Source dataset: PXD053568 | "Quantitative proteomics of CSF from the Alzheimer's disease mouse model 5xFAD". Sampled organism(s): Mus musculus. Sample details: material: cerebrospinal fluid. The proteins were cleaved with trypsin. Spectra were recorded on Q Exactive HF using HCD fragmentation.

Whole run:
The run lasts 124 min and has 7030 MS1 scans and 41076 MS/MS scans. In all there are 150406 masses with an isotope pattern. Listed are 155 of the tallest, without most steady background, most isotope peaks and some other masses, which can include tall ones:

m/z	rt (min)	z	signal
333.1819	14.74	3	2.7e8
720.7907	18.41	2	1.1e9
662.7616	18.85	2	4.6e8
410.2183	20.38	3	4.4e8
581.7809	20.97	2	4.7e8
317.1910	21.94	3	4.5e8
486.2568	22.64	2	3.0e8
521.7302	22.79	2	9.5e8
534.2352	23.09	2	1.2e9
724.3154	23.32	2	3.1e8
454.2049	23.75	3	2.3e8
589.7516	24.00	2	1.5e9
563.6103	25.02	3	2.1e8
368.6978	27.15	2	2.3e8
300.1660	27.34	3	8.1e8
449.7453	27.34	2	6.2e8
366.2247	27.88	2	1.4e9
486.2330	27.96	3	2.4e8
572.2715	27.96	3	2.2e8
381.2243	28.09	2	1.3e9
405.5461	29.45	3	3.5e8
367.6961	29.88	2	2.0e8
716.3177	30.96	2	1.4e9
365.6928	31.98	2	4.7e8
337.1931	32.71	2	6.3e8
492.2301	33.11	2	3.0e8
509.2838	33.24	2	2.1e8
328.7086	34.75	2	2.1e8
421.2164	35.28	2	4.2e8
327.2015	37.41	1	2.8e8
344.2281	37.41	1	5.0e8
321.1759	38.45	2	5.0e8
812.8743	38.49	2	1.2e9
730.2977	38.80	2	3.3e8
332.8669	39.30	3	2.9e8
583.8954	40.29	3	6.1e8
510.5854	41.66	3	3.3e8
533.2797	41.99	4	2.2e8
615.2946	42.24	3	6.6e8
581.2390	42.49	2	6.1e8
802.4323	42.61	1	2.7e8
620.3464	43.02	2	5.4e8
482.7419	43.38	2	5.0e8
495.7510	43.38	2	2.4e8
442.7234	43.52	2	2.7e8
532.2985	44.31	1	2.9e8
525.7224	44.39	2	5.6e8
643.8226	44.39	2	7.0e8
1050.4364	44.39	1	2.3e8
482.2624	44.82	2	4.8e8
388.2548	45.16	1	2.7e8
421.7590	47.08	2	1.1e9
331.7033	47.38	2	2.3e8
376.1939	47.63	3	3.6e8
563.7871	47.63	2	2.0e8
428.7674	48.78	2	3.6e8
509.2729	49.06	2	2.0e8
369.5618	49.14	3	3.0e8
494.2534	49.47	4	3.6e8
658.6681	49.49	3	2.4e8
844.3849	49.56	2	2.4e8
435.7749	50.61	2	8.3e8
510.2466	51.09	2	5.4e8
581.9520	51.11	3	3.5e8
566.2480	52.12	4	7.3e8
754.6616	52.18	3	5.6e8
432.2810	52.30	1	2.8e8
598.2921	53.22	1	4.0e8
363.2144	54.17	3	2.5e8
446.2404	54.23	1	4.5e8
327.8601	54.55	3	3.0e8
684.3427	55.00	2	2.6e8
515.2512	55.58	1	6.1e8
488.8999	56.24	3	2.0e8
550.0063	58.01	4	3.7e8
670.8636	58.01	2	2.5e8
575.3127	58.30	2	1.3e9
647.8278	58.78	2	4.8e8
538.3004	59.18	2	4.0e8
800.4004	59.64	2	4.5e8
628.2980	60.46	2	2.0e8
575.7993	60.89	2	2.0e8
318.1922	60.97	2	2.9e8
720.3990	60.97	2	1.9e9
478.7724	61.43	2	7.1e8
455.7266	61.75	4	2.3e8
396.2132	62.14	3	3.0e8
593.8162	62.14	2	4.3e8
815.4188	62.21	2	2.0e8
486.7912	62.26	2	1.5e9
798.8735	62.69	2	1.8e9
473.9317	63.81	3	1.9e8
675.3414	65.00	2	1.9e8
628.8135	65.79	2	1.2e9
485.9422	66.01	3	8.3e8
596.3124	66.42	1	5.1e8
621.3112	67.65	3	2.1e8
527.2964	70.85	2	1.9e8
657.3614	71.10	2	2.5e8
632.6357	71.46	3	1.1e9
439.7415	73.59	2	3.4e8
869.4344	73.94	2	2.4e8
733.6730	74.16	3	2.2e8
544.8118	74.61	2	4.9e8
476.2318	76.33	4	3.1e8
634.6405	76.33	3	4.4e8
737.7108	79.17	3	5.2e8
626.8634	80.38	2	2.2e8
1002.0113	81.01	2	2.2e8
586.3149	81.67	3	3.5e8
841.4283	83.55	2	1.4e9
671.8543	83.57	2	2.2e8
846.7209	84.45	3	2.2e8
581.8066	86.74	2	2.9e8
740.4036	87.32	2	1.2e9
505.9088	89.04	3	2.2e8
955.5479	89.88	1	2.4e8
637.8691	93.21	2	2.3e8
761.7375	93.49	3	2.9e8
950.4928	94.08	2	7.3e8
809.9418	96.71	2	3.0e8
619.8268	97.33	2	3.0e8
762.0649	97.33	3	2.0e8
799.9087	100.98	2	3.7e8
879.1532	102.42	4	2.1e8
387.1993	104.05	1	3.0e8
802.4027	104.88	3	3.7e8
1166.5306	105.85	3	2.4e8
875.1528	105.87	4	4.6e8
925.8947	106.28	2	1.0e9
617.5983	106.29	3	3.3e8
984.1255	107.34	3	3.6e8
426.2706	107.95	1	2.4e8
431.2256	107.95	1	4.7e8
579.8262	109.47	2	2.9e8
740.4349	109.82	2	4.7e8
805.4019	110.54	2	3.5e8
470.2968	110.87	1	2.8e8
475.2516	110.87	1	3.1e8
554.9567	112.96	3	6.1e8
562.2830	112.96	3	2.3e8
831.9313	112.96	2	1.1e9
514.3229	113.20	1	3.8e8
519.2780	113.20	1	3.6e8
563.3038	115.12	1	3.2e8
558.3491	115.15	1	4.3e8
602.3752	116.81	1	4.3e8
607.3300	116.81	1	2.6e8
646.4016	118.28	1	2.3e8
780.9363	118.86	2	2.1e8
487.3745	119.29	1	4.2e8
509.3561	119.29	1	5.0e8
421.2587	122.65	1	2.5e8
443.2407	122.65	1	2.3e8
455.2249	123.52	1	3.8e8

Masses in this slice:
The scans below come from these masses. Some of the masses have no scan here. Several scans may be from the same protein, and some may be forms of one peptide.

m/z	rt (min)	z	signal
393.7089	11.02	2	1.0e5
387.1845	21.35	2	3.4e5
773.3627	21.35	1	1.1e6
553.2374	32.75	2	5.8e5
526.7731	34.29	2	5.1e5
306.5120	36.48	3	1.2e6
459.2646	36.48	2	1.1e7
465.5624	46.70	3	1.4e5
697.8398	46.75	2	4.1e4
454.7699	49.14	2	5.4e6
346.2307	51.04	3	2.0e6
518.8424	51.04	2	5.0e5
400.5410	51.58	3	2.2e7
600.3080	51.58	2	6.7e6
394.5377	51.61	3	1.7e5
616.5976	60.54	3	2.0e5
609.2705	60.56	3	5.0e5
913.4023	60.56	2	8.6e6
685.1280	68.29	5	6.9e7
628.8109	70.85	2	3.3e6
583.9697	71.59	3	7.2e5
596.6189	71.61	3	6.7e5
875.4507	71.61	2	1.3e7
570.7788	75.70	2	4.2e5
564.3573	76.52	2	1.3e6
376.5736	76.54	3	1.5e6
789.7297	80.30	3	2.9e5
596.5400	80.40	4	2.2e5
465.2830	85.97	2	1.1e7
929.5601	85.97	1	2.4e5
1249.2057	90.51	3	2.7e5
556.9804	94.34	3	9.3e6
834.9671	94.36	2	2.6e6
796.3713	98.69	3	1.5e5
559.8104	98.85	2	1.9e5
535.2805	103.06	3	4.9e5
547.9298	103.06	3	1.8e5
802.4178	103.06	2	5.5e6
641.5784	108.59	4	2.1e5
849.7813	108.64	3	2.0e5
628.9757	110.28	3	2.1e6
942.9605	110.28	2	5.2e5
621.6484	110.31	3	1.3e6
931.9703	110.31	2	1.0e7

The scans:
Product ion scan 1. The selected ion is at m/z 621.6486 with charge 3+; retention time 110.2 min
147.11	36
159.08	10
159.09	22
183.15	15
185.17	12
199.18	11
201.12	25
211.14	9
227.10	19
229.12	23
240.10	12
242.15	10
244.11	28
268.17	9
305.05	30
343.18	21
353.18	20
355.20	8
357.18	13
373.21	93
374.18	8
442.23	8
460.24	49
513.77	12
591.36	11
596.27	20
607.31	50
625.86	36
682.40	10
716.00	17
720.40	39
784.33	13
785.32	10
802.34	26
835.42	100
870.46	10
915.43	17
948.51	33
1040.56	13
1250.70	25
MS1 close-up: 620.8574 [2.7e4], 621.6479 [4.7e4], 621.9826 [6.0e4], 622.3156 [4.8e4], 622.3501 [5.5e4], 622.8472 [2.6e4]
Peak assignments: 835.42 (y7); 373.21 (y3); 607.31 (y5); 460.24 (y4); 720.40 (y6); 147.11 (y1); 948.51 (y8); 802.34 (b7); 201.12 (internal ID-CO); 229.12 (internal ID); 596.27 (b5-H2O); 353.18 (b3-H2O); 227.10 (internal PE); 915.43 (b8); 357.18 (internal LQD); 784.33 (b7-H2O); 240.10 (b2-H2O); 242.15 (internal QL); 355.20 (y3-H2O); 442.23 (y4-H2O)
Candidate: EQLQDMGLIDLFSPEK
Confidence: confident
From: Antithrombin-III (Serpinc1, P32261)

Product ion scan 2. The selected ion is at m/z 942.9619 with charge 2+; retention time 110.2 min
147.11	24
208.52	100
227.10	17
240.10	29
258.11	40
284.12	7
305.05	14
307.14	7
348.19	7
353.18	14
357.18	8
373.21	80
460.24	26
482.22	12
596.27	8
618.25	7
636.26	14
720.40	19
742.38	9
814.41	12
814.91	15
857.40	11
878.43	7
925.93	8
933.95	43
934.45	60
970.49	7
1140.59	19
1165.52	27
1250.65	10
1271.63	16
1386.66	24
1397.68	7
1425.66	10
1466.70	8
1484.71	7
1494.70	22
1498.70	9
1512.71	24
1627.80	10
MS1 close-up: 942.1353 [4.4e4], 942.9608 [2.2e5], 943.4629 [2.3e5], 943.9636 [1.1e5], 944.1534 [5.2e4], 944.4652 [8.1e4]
Compared with scan 1, the neutral mass is about 21.99 Da heavier. Recurring here: that scan's y1, y3, y4 and y6. Moved by the same mass: scan 1's y7 to 857.40, y8 to 970.49.
Peak assignments: 373.21 (y3); 934.45 (p-NH3^2); 933.95 (p-H2O^2); 258.11 (b2); 240.10 (b2-H2O); 1165.52 (b10); 460.24 (y4); 1386.66 (y12); 1512.71 (b13); 147.11 (y1); 1494.70 (b13-H2O); 1140.59 (y10); 720.40 (y6); 227.10 (internal PE); 1271.63 (y11); 814.91 (y14^2 13C); 353.18 (b3-H2O); 482.22 (b4-NH3); 814.41 (y14^2); 857.40 (y7); 1425.66 (b12); 1627.80 (y14); 596.27 (b5-H2O); 357.18 (internal LQD); 1484.71 (a13); 878.43 (y15^2); 970.49 (y8); 1397.68 (a12); 348.19 (internal LFS)
Candidate: EQLQDMGLIDLFSPEK with a sodium ion in place of a proton (+21.982 Da) (unlocalised)
Confidence: probable
From: Antithrombin-III (Serpinc1, P32261)

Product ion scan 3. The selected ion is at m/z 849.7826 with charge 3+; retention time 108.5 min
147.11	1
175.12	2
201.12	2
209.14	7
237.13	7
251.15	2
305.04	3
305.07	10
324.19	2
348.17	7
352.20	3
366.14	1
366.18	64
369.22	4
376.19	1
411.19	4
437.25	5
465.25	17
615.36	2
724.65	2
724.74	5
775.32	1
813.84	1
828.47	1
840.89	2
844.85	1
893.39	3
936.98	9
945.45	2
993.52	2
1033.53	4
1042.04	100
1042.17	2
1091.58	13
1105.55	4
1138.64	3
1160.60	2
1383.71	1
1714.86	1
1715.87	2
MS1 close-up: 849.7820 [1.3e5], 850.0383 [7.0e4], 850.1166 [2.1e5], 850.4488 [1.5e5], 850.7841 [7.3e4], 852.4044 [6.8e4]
Peak assignments: 1042.04 (y19^2); 366.18 (b3); 465.25 (b4); 1091.58 (y20^2); 936.98 (y17^2); 209.14 (internal HV-CO); 237.13 (internal HV); 348.17 (b3-H2O); 437.25 (a4); 1033.53 (y19-NH3^2); 369.22 (y3); 1138.64 (y10); 352.20 (y3-NH3); 175.12 (y1); 201.12 (a2); 993.52 (y18^2); 251.15 (internal LH); 615.36 (y5); 1383.71 (y12); 828.47 (y7)
Candidate: DLHVPIPAVAEMNPNVNVFVPPR and a sodium ion in place of a proton (+21.982 Da), position not fixed by the fragments
Confidence: possible
From: Immunoglobulin heavy constant mu (Ighm, P01872), if the peptide is right

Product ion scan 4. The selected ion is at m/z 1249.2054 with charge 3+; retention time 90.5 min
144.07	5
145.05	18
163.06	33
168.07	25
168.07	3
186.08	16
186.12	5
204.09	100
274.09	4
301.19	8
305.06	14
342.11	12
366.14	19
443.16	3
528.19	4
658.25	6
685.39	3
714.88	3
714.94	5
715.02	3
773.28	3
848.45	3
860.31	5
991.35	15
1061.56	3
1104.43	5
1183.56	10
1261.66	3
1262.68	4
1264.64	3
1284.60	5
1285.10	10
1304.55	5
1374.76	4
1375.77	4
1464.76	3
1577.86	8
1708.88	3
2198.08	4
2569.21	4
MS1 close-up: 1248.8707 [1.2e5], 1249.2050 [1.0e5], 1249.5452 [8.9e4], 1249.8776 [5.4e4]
Peak assignments: none
Candidate: none found

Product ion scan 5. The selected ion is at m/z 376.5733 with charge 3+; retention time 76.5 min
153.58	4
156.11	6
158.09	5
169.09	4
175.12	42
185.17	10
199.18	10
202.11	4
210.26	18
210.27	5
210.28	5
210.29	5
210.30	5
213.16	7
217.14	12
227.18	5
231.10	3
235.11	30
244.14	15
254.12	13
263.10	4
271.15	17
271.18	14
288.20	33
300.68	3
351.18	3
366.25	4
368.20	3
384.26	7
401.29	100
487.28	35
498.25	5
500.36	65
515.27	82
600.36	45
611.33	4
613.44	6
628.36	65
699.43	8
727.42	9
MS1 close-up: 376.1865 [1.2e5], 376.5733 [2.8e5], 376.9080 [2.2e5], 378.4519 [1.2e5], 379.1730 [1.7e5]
Peak assignments: 401.29 (y3); 515.27 (b4); 500.36 (y4); 628.36 (b5); 600.36 (a5); 175.12 (y1); 487.28 (a4); 288.20 (y2); 271.15 (b2); 271.18 (y2-NH3); 254.12 (b2-NH3); 199.18 (internal LI-CO); 185.17 (internal LV-CO); 727.42 (b6); 699.43 (a6); 213.16 (internal LV); 384.26 (y3-NH3); 613.44 (y5); 158.09 (y1-NH3); 227.18 (internal LI); 498.25 (b4-NH3); 611.33 (b5-NH3); 351.18 (b3-NH3); 368.20 (b3)
Candidate: NRPFLVLIR
Confidence: confident
From: Antithrombin-III (Serpinc1, P32261)

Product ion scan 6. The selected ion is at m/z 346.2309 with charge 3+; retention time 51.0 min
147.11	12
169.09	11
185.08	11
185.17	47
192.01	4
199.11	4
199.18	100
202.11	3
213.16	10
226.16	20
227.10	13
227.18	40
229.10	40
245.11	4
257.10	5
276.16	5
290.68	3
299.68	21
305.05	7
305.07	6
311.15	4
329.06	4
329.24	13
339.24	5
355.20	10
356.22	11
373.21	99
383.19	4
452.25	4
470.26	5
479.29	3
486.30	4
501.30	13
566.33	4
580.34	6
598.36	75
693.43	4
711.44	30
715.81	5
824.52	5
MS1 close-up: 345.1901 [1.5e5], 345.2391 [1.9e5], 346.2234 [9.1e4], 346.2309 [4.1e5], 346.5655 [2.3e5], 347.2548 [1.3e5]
Peak assignments: 199.18 (internal LI-CO); 373.21 (y3); 598.36 (y5); 185.17 (a2); 227.18 (internal LI); 711.44 (y6); 299.68 (y5^2); 226.16 (internal PK); 501.30 (y4); 227.10 (internal PE); 147.11 (y1); 356.22 (y6^2); 355.20 (y3-H2O); 213.16 (b2); 580.34 (y5-H2O); 276.16 (y2); 824.52 (y7); 339.24 (internal LPK); 452.25 (internal PKPE); 693.43 (y6-H2O); 199.11 (internal PE-CO); 290.68 (y5-H2O^2)
Candidate: VLILPKPEK
Confidence: confident
From: Antithrombin-III (Serpinc1, P32261)

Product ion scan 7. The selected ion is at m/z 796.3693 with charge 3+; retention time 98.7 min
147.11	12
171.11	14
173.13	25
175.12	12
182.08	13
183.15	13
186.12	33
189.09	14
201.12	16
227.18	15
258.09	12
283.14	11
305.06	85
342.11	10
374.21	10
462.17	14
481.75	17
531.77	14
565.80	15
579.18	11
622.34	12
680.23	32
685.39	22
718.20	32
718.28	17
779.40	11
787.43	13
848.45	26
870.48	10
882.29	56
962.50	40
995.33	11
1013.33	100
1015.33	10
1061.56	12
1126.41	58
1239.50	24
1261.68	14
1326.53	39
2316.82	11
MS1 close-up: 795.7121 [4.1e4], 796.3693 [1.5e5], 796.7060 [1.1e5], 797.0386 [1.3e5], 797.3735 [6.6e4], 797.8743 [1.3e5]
Peak assignments: none
Candidate: no confident match

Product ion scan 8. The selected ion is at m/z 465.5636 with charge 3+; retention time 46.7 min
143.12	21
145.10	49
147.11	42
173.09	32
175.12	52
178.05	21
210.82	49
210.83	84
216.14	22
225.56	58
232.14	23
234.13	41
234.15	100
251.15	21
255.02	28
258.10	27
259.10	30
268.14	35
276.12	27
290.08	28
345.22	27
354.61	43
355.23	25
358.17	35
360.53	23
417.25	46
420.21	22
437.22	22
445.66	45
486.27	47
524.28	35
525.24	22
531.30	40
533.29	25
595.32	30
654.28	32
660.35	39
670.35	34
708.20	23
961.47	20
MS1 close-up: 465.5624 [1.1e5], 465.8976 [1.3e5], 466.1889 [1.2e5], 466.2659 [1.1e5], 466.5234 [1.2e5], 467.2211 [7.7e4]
Peak assignments: 234.15 (y2); 145.10 (a2); 147.11 (y1); 670.35 (y6); 173.09 (b2); 533.29 (y5); 437.22 (internal HLAD); 420.21 (y4); 216.14 (y2-H2O); 961.47 (y8)
Candidate: ATNFYQHLADSK
Confidence: confident
From: Antithrombin-III (Serpinc1, P32261)

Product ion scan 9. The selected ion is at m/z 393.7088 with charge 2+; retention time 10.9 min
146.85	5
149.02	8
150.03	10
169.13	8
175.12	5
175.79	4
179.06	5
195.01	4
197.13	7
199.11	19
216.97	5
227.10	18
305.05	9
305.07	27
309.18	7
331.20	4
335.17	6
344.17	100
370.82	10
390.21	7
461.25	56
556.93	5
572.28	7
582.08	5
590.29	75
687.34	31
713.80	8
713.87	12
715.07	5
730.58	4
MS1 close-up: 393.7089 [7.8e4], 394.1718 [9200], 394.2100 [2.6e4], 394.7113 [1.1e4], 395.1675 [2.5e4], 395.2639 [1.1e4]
Peak assignments: 344.17 (y6^2); 590.29 (y5); 461.25 (y4); 687.34 (y6); 199.11 (internal PE-CO); 227.10 (internal PE); 169.13 (a2); 197.13 (b2); 390.21 (y3); 572.28 (y5-H2O); 335.17 (y6-H2O^2); 175.12 (y1)
Candidate: VPEATNR
Confidence: confident
From: Antithrombin-III (Serpinc1, P32261)

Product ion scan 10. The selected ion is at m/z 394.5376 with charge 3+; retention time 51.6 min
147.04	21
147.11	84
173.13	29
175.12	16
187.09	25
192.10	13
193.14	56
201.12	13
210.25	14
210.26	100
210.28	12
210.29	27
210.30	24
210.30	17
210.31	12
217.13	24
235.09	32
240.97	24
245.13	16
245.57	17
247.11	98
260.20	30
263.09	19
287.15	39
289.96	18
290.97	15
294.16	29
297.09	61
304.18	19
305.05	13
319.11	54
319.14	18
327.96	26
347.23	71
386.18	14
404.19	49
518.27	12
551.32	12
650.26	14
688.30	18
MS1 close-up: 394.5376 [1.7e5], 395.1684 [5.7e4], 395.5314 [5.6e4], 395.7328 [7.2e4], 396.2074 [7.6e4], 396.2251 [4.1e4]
Peak assignments: 147.11 (y1); 347.23 (y3); 287.15 (b2-NH3); 260.20 (y2); 304.18 (b2); 688.30 (b6); 551.32 (y5)
Candidate: FRTED[Dehydrated]GFSLK
Confidence: possible
Next best: FRTE[Dehydrated]DGFSLK (unlikely); FRT[Dehydrated]EDGFSLK (unlikely)
The fragments leave the site open.
From: Antithrombin-III (Serpinc1, P32261)

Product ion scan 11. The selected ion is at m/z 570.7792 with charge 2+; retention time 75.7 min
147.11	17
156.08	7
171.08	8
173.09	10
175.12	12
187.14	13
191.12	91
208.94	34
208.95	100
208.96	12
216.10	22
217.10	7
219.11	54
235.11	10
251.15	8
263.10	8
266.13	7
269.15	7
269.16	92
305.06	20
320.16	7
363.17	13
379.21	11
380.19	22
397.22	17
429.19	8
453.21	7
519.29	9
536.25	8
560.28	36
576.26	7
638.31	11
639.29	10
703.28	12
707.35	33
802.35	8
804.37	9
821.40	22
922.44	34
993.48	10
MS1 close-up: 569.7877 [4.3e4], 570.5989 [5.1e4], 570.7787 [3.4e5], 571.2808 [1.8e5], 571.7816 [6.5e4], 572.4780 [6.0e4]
Peak assignments: 269.16 (y2); 191.12 (a2); 219.11 (b2); 560.28 (y4); 922.44 (y7); 707.35 (y5); 821.40 (y6); 380.19 (y3-NH3); 216.10 (internal TN); 397.22 (y3); 363.17 (internal TNF); 379.21 (y3-H2O); 993.48 (y8); 173.09 (internal AT); 804.37 (y6-NH3); 251.15 (y2-H2O); 429.19 (internal YQH); 266.13 (internal QH); 320.16 (b3); 453.21 (y7-NH3^2); 576.26 (internal FYQH)
Candidate: FATNFYQHL
Confidence: confident
From: Antithrombin-III (Serpinc1, P32261)

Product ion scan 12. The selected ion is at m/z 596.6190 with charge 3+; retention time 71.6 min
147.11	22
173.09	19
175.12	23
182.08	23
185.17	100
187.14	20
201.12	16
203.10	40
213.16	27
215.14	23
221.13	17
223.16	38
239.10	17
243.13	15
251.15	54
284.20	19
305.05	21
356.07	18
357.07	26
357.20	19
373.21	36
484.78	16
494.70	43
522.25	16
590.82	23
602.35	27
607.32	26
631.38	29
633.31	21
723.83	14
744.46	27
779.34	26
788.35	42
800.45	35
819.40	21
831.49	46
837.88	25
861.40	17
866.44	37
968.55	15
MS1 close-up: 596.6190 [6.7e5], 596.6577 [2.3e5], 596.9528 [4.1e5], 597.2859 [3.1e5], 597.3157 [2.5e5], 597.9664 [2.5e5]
Peak assignments: 185.17 (a2); 788.35 (y14^2); 800.45 (y7); 213.16 (b2); 779.34 (y14-H2O^2); 837.88 (y15^2); 147.11 (y1); 723.83 (y13^2)
Candidate: LVESGFTTDPVTIENK with a calcium ion in place of two protons (+37.947 Da); the site is not settled
Confidence: possible
From: Immunoglobulin heavy constant mu (Ighm, P01872), if the peptide is right

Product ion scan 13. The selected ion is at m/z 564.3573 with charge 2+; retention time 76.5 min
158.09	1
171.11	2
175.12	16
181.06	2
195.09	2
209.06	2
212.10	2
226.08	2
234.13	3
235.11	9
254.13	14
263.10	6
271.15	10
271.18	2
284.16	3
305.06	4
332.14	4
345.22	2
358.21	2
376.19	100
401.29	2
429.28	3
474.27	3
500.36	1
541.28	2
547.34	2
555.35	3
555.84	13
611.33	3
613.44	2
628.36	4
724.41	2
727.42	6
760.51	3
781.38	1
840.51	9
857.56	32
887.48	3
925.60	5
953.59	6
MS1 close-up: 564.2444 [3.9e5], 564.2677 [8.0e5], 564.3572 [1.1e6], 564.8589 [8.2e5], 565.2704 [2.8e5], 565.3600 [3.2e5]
The same neutral mass as scan 5, in a different charge state and at about the same time. Recurring here: scan 5's b2, b5, b6, y1, y3, y4 and y5.
Peak assignments: 857.56 (y7); 175.12 (y1); 254.13 (b2-NH3); 555.84 (p-NH3^2); 271.15 (b2); 840.51 (b7); 727.42 (b6); 953.59 (b8); 925.60 (a8); 628.36 (b5); 555.35 (p-H2O^2); 429.28 (y7^2); 611.33 (b5-NH3); 760.51 (y6); 271.18 (y2-NH3); 613.44 (y5); 358.21 (internal PFL); 401.29 (y3); 158.09 (y1-NH3); 500.36 (y4)
Candidate: NRPFLVLIR
Confidence: confident
From: Antithrombin-III (Serpinc1, P32261)

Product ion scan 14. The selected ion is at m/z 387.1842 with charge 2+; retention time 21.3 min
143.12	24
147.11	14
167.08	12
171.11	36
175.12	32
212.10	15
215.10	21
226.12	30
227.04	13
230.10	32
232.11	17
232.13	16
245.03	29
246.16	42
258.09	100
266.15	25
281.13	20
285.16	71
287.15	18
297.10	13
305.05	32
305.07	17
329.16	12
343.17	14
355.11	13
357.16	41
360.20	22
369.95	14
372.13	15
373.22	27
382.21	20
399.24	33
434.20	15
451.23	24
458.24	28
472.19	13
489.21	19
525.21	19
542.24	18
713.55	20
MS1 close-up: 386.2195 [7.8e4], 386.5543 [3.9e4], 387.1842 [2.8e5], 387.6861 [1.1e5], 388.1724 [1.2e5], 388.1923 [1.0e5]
Peak assignments: 285.16 (b3); 357.16 (internal PC[Carbamidomethyl]V); 171.11 (b2); 143.12 (a2); 215.10 (y2-NH3); 382.21 (b4); 525.21 (b5-NH3); 489.21 (y4); 542.24 (b5); 232.13 (y2); 372.13 (internal NPC[Carbamidomethyl]); 472.19 (y4-NH3)
Candidate: VANPC[Carbamidomethyl]VN
Confidence: probable
From: Antithrombin-III (Serpinc1, P32261)

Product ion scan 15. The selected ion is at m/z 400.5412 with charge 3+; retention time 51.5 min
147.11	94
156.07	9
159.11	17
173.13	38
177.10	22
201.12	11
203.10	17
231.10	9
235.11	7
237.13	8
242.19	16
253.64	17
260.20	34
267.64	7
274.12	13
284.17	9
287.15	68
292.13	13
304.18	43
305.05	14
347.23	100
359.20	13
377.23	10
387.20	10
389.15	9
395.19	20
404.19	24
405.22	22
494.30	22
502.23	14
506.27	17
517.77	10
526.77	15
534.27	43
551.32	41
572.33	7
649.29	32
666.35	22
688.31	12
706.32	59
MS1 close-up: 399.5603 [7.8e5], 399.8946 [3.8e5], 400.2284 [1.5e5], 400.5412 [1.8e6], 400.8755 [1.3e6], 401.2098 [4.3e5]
Peak assignments: 347.23 (y3); 147.11 (y1); 287.15 (b2-NH3); 706.32 (b6); 534.27 (b4); 304.18 (b2); 551.32 (y5); 173.13 (internal SL-CO); 260.20 (y2); 649.29 (b5); 666.35 (y6); 405.22 (b3); 494.30 (y4); 203.10 (internal TE-CO); 506.27 (a4); 242.19 (y2-H2O); 526.77 (y9^2); 502.23 (internal RTED); 274.12 (internal GFS-H2O); 292.13 (internal GFS); 688.31 (b6-H2O); 201.12 (internal SL); 377.23 (a3); 387.20 (internal RTE); 517.77 (y9-H2O^2); 231.10 (internal TE); 235.11 (internal FS); 267.64 (b4^2)
Candidate: FRTEDGFSLK
Confidence: confident
From: Antithrombin-III (Serpinc1, P32261)

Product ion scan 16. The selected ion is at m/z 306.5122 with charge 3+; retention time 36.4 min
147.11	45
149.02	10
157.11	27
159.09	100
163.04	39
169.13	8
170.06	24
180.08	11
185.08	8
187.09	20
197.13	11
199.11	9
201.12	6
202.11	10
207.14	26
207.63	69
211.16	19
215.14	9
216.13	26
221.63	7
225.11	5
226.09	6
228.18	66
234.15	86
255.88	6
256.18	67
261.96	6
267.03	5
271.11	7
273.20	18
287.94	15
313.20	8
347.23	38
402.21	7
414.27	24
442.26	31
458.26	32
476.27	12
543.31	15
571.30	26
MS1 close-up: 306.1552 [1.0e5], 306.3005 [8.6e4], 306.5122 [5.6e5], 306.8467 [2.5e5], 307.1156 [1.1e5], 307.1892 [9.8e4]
Peak assignments: 159.09 (immonium W); 234.15 (y2); 256.18 (b2); 228.18 (a2); 147.11 (y1); 347.23 (y3); 458.26 (y4-H2O); 442.26 (b3); 571.30 (b4); 216.13 (y2-H2O); 414.27 (a3); 543.31 (a4); 476.27 (y4); 221.63 (b3^2); 201.12 (internal LS)
Candidate: RVWELSK
Confidence: confident
From: Antithrombin-III (Serpinc1, P32261)

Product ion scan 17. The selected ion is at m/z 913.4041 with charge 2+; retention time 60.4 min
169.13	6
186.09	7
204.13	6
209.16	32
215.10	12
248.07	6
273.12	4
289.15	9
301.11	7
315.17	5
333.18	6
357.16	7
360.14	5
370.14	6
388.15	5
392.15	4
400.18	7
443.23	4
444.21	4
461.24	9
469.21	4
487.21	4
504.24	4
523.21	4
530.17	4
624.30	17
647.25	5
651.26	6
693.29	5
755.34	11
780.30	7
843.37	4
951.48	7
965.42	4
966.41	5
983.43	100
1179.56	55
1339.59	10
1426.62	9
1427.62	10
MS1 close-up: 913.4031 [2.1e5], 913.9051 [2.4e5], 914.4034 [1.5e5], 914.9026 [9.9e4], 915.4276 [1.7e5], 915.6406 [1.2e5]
Peak assignments: 983.43 (y8); 1179.56 (y10); 624.30 (y5); 215.10 (b2); 755.34 (y6); 1427.62 (y12 13C); 1339.59 (y11); 1426.62 (y12); 461.24 (y4); 400.18 (b4); 780.30 (internal PMMYQE); 357.16 (internal C[Carbamidomethyl]PV); 186.09 (internal GQ); 301.11 (internal DGQ); 248.07 (internal SC[Carbamidomethyl]); 204.13 (y2); 651.26 (internal PMMYQ); 333.18 (y3); 315.17 (y3-H2O); 388.15 (internal DGQS); 966.41 (y8-NH3); 647.25 (b6); 360.14 (internal PMM); 965.42 (y8-H2O); 487.21 (b5); 444.21 (y4-NH3); 443.23 (y4-H2O); 843.37 (b8); 273.12 (internal GQS); 523.21 (internal PMMY); 469.21 (b5-H2O)
Candidate: VDGQSC[Carbamidomethyl]PVPMMYQEGK
Confidence: confident
From: Antithrombin-III (Serpinc1, P32261)

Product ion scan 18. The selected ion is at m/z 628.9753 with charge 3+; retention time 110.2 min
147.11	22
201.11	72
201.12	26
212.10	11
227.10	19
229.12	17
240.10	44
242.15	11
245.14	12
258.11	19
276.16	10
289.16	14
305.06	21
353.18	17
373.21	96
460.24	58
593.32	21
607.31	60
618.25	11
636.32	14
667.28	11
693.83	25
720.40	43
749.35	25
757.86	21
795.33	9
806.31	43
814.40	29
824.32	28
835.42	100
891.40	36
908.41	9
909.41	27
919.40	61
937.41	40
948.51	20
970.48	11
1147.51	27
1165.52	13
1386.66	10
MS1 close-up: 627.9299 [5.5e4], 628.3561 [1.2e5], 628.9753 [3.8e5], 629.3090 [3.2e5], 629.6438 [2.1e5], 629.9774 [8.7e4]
Same neutral mass and time as scan 2, whose b2, b10, y3, y4, y6, y8, y12 and y14^2 are here too. So this is probably the same peptide, though this scan can't settle it alone.
Peak assignments: none
Candidate: none found

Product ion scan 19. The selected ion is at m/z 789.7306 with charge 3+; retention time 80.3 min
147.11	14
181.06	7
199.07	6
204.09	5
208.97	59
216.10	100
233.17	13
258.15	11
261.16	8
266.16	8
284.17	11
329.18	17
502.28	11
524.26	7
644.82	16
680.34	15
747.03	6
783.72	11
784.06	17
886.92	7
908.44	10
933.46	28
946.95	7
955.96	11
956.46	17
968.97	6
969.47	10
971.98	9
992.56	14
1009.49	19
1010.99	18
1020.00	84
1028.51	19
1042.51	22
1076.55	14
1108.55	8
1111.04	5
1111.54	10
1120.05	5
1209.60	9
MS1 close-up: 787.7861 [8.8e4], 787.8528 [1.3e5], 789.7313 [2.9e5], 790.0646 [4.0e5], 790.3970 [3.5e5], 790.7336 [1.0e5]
Peak assignments: 216.10 (b2); 1020.00 (y19^2); 933.46 (b18^2); 1042.51 (b20^2); 1010.99 (y19-H2O^2); 329.18 (b3); 784.06 (p-NH3^3); 644.82 (b13^2); 680.34 (y19^3); 147.11 (y1); 1076.55 (y20^2); 284.17 (y2); 783.72 (p-H2O^3); 502.28 (y4); 969.47 (b19^2 13C); 1111.54 (b21^2 13C); 266.16 (y2-H2O); 968.97 (b19^2); 199.07 (b2-NH3); 1111.04 (b21^2)
Candidate: SQLPGIVAGGRDDLYVSDAFHK, carrying a sodium ion in place of a proton (+21.982 Da) at an undetermined site
Confidence: possible
From: Antithrombin-III (Serpinc1, P32261), if the peptide is right

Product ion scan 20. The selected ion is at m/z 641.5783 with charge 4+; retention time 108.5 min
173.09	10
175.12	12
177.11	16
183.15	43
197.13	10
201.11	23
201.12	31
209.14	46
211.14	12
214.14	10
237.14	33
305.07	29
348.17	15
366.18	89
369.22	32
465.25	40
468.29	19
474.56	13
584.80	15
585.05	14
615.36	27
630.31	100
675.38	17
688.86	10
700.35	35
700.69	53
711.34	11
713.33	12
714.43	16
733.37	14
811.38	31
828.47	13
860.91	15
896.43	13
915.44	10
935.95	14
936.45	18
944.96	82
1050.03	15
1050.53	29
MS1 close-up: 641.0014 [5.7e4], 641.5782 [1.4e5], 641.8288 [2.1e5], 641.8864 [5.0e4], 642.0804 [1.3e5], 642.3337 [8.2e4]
Peak assignments: 366.18 (b3); 944.96 (y17^2); 209.14 (internal HV-CO); 183.15 (internal PI-CO); 465.25 (b4); 237.14 (internal HV); 369.22 (y3); 201.12 (a2); 811.38 (y14^2); 1050.53 (y19^2 13C); 615.36 (y5); 468.29 (y4); 936.45 (y17-NH3^2); 675.38 (b6); 714.43 (y6); 860.91 (y15^2); 348.17 (b3-H2O); 1050.03 (y19^2); 935.95 (y17-H2O^2); 896.43 (y16^2); 828.47 (y7); 175.12 (y1); 211.14 (internal PI); 713.33 (b13^2); 197.13 (internal VP)
Candidate: DLHVPIPAVAEMNPNVNVFVPPR and a calcium ion in place of two protons (+37.947 Da), position not fixed by the fragments
Confidence: probable
From: Immunoglobulin heavy constant mu (Ighm, P01872)

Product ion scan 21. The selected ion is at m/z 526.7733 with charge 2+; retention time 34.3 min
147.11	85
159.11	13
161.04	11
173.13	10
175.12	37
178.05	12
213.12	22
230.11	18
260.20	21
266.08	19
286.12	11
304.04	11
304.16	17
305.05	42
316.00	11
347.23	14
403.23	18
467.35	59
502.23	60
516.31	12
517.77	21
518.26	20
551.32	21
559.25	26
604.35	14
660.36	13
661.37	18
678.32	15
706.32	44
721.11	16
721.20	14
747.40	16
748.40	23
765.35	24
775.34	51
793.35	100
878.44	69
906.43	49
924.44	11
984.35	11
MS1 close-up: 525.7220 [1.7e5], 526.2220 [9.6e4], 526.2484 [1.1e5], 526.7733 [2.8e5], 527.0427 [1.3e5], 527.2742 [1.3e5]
Against scan 15, this peptide measures about 147.07 Da lighter. The peaks in common include that scan's y1, y2, y3 and y5. Shifted by that mass: scan 15's b5 to 502.23 (b4 here), b6 to 559.25 (b5 here).
Peak assignments: 793.35 (b7); 147.11 (y1); 878.44 (a8); 502.23 (b4); 775.34 (b7-H2O); 906.43 (b8); 706.32 (b6); 559.25 (b5); 765.35 (a7); 517.77 (p-H2O^2); 260.20 (y2); 551.32 (y5); 518.26 (p-NH3^2); 678.32 (a6); 347.23 (y3)
Candidate: RTEDGFSLK
Confidence: confident
From: Antithrombin-III (Serpinc1, P32261)

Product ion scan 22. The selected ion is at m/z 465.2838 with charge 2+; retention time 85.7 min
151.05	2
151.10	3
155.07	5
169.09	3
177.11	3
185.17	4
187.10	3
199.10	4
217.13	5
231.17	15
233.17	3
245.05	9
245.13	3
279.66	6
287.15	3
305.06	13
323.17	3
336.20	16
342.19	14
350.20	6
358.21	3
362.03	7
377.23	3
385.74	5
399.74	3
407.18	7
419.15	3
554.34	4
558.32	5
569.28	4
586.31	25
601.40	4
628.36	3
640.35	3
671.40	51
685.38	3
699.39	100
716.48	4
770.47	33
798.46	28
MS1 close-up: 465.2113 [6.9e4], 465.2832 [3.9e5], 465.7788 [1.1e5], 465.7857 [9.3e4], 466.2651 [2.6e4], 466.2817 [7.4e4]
Peak assignments: 699.39 (b6); 671.40 (a6); 770.47 (a7); 798.46 (b7); 586.31 (b5); 231.17 (y2); 342.19 (b3); 350.20 (b6^2); 217.13 (internal PF-CO); 558.32 (a5); 569.28 (b5-NH3); 245.13 (internal PF); 399.74 (b7^2); 358.21 (internal PFL)
Candidate: ANRPFLVL
Confidence: probable
From: Antithrombin-III (Serpinc1, P32261) (or a close relative)

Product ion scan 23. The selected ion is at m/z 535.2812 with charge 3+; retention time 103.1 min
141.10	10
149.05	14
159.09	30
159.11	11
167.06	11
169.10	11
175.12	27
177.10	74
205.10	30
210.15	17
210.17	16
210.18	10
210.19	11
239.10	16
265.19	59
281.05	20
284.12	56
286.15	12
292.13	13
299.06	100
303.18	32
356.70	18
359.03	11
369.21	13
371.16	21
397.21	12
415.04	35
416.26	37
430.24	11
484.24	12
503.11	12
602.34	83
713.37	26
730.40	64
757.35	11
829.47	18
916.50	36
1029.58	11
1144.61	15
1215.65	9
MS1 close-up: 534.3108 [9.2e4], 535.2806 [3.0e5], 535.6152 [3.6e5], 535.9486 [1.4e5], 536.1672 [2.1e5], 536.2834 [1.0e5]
Peak assignments: 602.34 (y4); 177.10 (a2); 730.40 (y5); 284.12 (internal PAD); 416.26 (y3); 916.50 (y7); 303.18 (y2); 205.10 (b2); 159.09 (immonium W); 175.12 (y1); 713.37 (y5-NH3); 371.16 (internal SPAD); 829.47 (y6); 1144.61 (y9); 292.13 (b3); 484.24 (internal PADIS); 397.21 (internal PADI); 286.15 (y2-NH3); 1029.58 (y8); 757.35 (b8-H2O); 169.10 (internal PA); 141.10 (internal PA-CO); 1215.65 (y10)
Candidate: GFSPADISVQWLQR
Confidence: confident
From: Immunoglobulin heavy constant mu (Ighm, P01872)

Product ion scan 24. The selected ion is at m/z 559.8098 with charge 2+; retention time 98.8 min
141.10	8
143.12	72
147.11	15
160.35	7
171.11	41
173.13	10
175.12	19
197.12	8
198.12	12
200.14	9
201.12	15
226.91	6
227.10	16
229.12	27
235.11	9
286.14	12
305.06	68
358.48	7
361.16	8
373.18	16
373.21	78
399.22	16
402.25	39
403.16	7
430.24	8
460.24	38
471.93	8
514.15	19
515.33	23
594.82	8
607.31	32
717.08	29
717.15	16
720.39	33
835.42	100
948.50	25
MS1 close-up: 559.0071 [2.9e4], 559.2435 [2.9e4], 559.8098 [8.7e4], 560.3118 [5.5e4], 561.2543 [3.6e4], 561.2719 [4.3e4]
Against scan 1, the neutral mass is about 744.32 Da lighter. Shared peaks include scan 1's y1, y3, y4, y5, y6, y7 and y8. Moved by the same mass: that scan's b8 to 171.11 (b2 here).
Peak assignments: 835.42 (y7); 373.21 (y3); 143.12 (a2); 171.11 (b2); 460.24 (y4); 720.39 (y6); 607.31 (y5); 229.12 (internal ID); 948.50 (y8); 227.10 (internal PE); 399.22 (b4); 147.11 (y1); 201.12 (internal ID-CO); 235.11 (internal FS)
Candidate: GLIDLFSPEK
Confidence: confident
From: Antithrombin-III (Serpinc1, P32261)

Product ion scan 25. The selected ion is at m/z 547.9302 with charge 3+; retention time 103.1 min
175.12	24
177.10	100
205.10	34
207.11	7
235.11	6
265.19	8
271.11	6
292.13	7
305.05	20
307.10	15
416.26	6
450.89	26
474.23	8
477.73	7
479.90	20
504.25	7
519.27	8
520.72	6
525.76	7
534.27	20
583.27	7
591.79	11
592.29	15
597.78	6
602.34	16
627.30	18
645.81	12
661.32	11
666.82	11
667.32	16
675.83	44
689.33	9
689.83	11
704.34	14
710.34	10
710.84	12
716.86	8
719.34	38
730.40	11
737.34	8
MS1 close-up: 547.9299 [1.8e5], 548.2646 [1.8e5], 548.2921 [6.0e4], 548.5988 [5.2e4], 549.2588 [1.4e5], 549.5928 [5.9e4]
Peak assignments: none
Candidate: no confident match

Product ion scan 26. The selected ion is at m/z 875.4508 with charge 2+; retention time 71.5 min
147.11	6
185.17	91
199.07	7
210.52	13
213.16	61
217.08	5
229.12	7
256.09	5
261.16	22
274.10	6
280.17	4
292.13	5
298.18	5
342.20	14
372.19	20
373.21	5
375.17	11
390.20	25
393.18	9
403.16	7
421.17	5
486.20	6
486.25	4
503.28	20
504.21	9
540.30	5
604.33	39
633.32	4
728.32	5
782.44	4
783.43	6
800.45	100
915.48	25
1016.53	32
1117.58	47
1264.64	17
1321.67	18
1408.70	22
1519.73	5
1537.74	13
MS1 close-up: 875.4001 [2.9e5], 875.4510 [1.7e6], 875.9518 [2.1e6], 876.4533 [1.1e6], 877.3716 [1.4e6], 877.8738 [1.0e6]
Peak assignments: 800.45 (y7); 185.17 (a2); 213.16 (b2); 1117.58 (y10); 604.33 (y5); 1016.53 (y9); 390.20 (y3); 915.48 (y8); 261.16 (y2); 1408.70 (y13); 503.28 (y4); 372.19 (y3-H2O); 1321.67 (y12); 1264.64 (y11); 342.20 (b3); 1537.74 (y14); 393.18 (internal SGFT); 229.12 (internal VE); 199.07 (internal ES-H2O); 783.43 (y7-NH3); 147.11 (y1); 274.10 (internal ESG); 292.13 (internal SGF); 540.30 (internal PVTIE); 256.09 (internal ESG-H2O); 298.18 (internal PVT); 421.17 (internal ESGF); 1519.73 (y14-H2O); 217.08 (internal ES); 633.32 (b6); 486.25 (b5); 782.44 (y7-H2O); 280.17 (internal PVT-H2O)
Candidate: LVESGFTTDPVTIENK
Confidence: confident
From: Immunoglobulin heavy constant mu (Ighm, P01872)

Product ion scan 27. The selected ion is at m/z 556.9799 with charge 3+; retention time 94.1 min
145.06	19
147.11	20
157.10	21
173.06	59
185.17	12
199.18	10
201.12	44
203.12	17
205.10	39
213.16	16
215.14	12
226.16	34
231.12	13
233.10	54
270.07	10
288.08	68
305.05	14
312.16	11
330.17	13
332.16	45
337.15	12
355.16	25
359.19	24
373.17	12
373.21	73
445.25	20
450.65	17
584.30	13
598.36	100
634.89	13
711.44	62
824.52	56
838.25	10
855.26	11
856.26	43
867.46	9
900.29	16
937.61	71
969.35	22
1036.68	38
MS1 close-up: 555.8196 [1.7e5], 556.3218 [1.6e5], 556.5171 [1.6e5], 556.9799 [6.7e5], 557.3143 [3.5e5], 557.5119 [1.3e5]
Against scan 6, the neutral mass is about 632.25 Da heavier. The peaks in common include scan 6's y1, y3, y5, y6 and y7.
Peak assignments: 598.36 (y5); 373.21 (y3); 937.61 (y8); 288.08 (b3); 711.44 (y6); 173.06 (b2); 824.52 (y7); 233.10 (internal TM); 332.16 (internal TMV); 205.10 (internal TM-CO); 1036.68 (y9); 226.16 (internal PK); 445.25 (internal ITMV); 147.11 (y1); 145.06 (a2); 203.12 (internal MV-CO); 213.16 (internal VL); 330.17 (internal DIT); 634.89 (y11^2); 231.12 (internal MV); 215.14 (internal IT); 185.17 (internal VL-CO); 312.16 (internal DIT-H2O); 270.07 (b3-H2O)
Candidate: GDDITMVLILPKPEK
Confidence: confident
From: Antithrombin-III (Serpinc1, P32261)

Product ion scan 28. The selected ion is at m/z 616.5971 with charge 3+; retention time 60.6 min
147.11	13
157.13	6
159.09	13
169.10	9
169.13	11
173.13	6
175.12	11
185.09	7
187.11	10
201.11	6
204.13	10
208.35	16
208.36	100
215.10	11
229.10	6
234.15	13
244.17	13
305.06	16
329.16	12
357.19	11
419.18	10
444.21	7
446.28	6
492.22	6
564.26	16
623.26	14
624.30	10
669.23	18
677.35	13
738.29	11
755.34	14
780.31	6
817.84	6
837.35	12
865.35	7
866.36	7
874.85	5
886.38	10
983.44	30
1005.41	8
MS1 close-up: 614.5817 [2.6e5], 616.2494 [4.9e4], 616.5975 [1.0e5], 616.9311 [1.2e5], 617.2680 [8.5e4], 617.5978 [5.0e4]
Against scan 17, this peptide measures about 21.98 Da heavier. Shared peaks include that scan's y2, y5, y6 and y8. Moved by the same mass: that scan's b6 to 669.23, b8 to 865.35.
Peak assignments: 983.44 (y8); 669.23 (b6); 755.34 (y6); 147.11 (y1); 837.35 (a8); 624.30 (y5); 204.13 (y2); 886.38 (y7); 187.11 (y2-NH3); 444.21 (y4-NH3); 866.36 (b8 13C); 865.35 (b8); 492.22 (y8^2); 780.31 (internal PMMYQE); 874.85 (y15^2)
Candidate: VDGQSC[Carbamidomethyl]PVPMMYQEGK, carrying a sodium ion in place of a proton (+21.982 Da) at an undetermined site
Confidence: probable
From: Antithrombin-III (Serpinc1, P32261)

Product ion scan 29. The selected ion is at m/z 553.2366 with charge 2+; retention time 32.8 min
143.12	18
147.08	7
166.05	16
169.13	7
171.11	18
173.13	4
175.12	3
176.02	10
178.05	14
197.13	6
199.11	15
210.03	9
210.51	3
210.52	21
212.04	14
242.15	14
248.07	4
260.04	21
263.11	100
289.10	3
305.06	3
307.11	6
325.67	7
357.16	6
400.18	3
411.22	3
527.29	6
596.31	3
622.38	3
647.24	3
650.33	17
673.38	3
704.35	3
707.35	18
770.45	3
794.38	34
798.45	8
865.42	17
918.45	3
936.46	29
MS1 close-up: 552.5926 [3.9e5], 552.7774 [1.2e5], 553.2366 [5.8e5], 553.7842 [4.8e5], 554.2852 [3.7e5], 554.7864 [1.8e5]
Compared with scan 17, the neutral mass is about 720.34 Da lighter. Shared peaks include scan 17's b4 and b6. Moved by the same mass: scan 17's y8 to 263.11 (y2 here).
Peak assignments: 263.11 (y2); 166.05 (y1); 199.11 (y2-CH4SO); 357.16 (internal C[Carbamidomethyl]PV); 647.24 (b6); 400.18 (b4)
Candidate: VDGQSC[Carbamidomethyl]PVPM[Oxidation]
Confidence: likely
From: Antithrombin-III (Serpinc1, P32261), if the peptide is right

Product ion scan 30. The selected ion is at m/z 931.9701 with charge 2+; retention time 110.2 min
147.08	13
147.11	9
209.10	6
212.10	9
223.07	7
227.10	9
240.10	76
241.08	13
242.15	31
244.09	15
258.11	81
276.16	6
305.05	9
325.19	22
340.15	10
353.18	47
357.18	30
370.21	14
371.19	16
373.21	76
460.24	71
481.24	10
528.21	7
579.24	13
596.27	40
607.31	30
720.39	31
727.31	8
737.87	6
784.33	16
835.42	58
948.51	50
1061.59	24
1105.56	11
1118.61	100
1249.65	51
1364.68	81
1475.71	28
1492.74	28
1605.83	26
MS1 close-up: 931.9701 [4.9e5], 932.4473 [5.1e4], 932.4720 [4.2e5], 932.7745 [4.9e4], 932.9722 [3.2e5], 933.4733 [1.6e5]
Same neutral mass as scan 1, at another charge and at about the same time. Recurring here: that scan's y1, y3, y4, y5, y6, y7 and y8.
Peak assignments: 1118.61 (y10); 1364.68 (y12); 258.11 (b2); 240.10 (b2-H2O); 373.21 (y3); 460.24 (y4); 835.42 (y7); 1249.65 (y11); 948.51 (y8); 353.18 (b3-H2O); 596.27 (b5-H2O); 242.15 (internal QL); 720.39 (y6); 607.31 (y5); 357.18 (internal LQD); 1475.71 (y13-NH3); 1492.74 (y13); 1605.83 (y14); 1061.59 (y9); 371.19 (b3); 784.33 (b7-H2O); 244.09 (internal QD); 370.21 (internal QLQ); 241.08 (b2-NH3); 481.24 (b4-H2O); 227.10 (internal PE); 147.11 (y1); 727.31 (b6-H2O); 276.16 (y2); 737.87 (y13-H2O^2)
Candidate: EQLQDMGLIDLFSPEK
Confidence: confident
From: Antithrombin-III (Serpinc1, P32261)

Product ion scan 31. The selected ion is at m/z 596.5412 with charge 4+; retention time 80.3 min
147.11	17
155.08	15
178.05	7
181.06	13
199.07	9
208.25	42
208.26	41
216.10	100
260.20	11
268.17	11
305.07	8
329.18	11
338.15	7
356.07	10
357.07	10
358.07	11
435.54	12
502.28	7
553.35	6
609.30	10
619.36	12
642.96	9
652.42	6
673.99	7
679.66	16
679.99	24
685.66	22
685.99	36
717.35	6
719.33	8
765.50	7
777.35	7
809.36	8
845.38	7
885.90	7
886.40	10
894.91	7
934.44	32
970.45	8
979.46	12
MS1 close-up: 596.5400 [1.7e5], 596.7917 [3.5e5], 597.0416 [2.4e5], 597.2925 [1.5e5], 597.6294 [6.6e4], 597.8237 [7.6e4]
Peak assignments: 216.10 (b2); 685.99 (y19^3 13C); 685.66 (y19^3); 147.11 (y1); 979.46 (y18^2); 268.17 (internal LPG); 329.18 (b3); 199.07 (b2-NH3); 809.36 (y14^2); 970.45 (y18-H2O^2); 502.28 (y4)
Candidate: SQLPGIVAGGRDDLYVSDAFHK plus a calcium ion in place of two protons (+37.947 Da), site not determined
Confidence: possible
From: Antithrombin-III (Serpinc1, P32261), if the peptide is right

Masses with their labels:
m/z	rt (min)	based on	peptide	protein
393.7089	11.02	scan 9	VPEATNR	Serpinc1
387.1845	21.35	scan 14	VANPC[Carbamidomethyl]VN	Serpinc1
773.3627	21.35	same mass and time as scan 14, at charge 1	VANPC[Carbamidomethyl]VN	Serpinc1
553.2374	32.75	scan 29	VDGQSC[Carbamidomethyl]PVPM[Oxidation] (uncertain)	Serpinc1, if the peptide is right
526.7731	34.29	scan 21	RTEDGFSLK	Serpinc1
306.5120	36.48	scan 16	RVWELSK	Serpinc1
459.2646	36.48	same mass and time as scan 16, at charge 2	RVWELSK	Serpinc1
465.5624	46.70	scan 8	ATNFYQHLADSK	Serpinc1
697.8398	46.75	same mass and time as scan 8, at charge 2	ATNFYQHLADSK	Serpinc1
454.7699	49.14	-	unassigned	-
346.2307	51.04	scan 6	VLILPKPEK	Serpinc1
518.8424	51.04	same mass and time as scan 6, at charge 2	VLILPKPEK	Serpinc1
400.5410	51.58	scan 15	FRTEDGFSLK	Serpinc1
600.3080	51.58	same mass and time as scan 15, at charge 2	FRTEDGFSLK	Serpinc1
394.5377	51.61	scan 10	FRTED[Dehydrated]GFSLK (site uncertain)	Serpinc1
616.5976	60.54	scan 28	VDGQSC[Carbamidomethyl]PVPMMYQEGK + a sodium ion in place of a proton (+21.982 Da) (site open)	Serpinc1
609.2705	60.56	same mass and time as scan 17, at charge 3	VDGQSC[Carbamidomethyl]PVPMMYQEGK	Serpinc1
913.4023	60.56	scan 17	VDGQSC[Carbamidomethyl]PVPMMYQEGK	Serpinc1
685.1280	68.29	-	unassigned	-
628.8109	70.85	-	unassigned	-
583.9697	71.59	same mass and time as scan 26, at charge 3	LVESGFTTDPVTIENK	Ighm
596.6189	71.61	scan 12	LVESGFTTDPVTIENK + a calcium ion in place of two protons (+37.947 Da) (site open) (only a guess)	Ighm, if the peptide is right
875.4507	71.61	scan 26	LVESGFTTDPVTIENK	Ighm
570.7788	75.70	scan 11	FATNFYQHL	Serpinc1
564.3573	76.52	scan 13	NRPFLVLIR	Serpinc1
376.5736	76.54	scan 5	NRPFLVLIR	Serpinc1
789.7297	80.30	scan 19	SQLPGIVAGGRDDLYVSDAFHK with a sodium ion in place of a proton (+21.982 Da); the site is not settled (only a guess)	Serpinc1, if the peptide is right
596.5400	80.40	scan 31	SQLPGIVAGGRDDLYVSDAFHK with a calcium ion in place of two protons (+37.947 Da); the site is not settled (only a guess)	Serpinc1, if the peptide is right
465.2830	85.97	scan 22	ANRPFLVL	Serpinc1 (or a close relative)
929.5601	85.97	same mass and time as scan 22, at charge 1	ANRPFLVL	Serpinc1 (or a close relative)
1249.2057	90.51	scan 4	unassigned	-
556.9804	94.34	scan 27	GDDITMVLILPKPEK	Serpinc1
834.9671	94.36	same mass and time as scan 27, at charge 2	GDDITMVLILPKPEK	Serpinc1
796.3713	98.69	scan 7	unassigned	-
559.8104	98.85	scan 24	GLIDLFSPEK	Serpinc1
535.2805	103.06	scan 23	GFSPADISVQWLQR	Ighm
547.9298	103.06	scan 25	unassigned	-
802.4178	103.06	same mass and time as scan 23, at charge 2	GFSPADISVQWLQR	Ighm
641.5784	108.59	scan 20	DLHVPIPAVAEMNPNVNVFVPPR with a calcium ion in place of two protons (+37.947 Da) (unlocalised)	Ighm
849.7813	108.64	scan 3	DLHVPIPAVAEMNPNVNVFVPPR and a sodium ion in place of a proton (+21.982 Da), position not fixed by the fragments (only a guess)	Ighm, if the peptide is right
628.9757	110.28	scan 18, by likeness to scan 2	EQLQDMGLIDLFSPEK and a sodium ion in place of a proton (+21.982 Da), position not fixed by the fragments	Serpinc1
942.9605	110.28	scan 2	EQLQDMGLIDLFSPEK with a sodium ion in place of a proton (+21.982 Da) (unlocalised)	Serpinc1
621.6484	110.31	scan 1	EQLQDMGLIDLFSPEK	Serpinc1
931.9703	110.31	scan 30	EQLQDMGLIDLFSPEK	Serpinc1

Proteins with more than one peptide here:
- Scans 1, 2, 5, 6, 8, 9, 10, 11, 13, 14, 15, 16, 17, 21, 22, 24, 27, 28 and 30: 14 peptides of Antithrombin-III (Serpinc1, P32261). These scans cover residues 73-86, 91-103, 275-290, 309-323, 356-381, 437-446 and 459-465 of its 465 residues. 1 of the peptides could also come from a close relative. Scans 19, 29 and 31 may belong here too.
- Scans 20, 23 and 26: 3 peptides of Immunoglobulin heavy constant mu (Ighm, P01872). These scans cover residues 98-120, 155-170 and 356-369 of its 454 residues. Scans 3 and 12 may belong here too.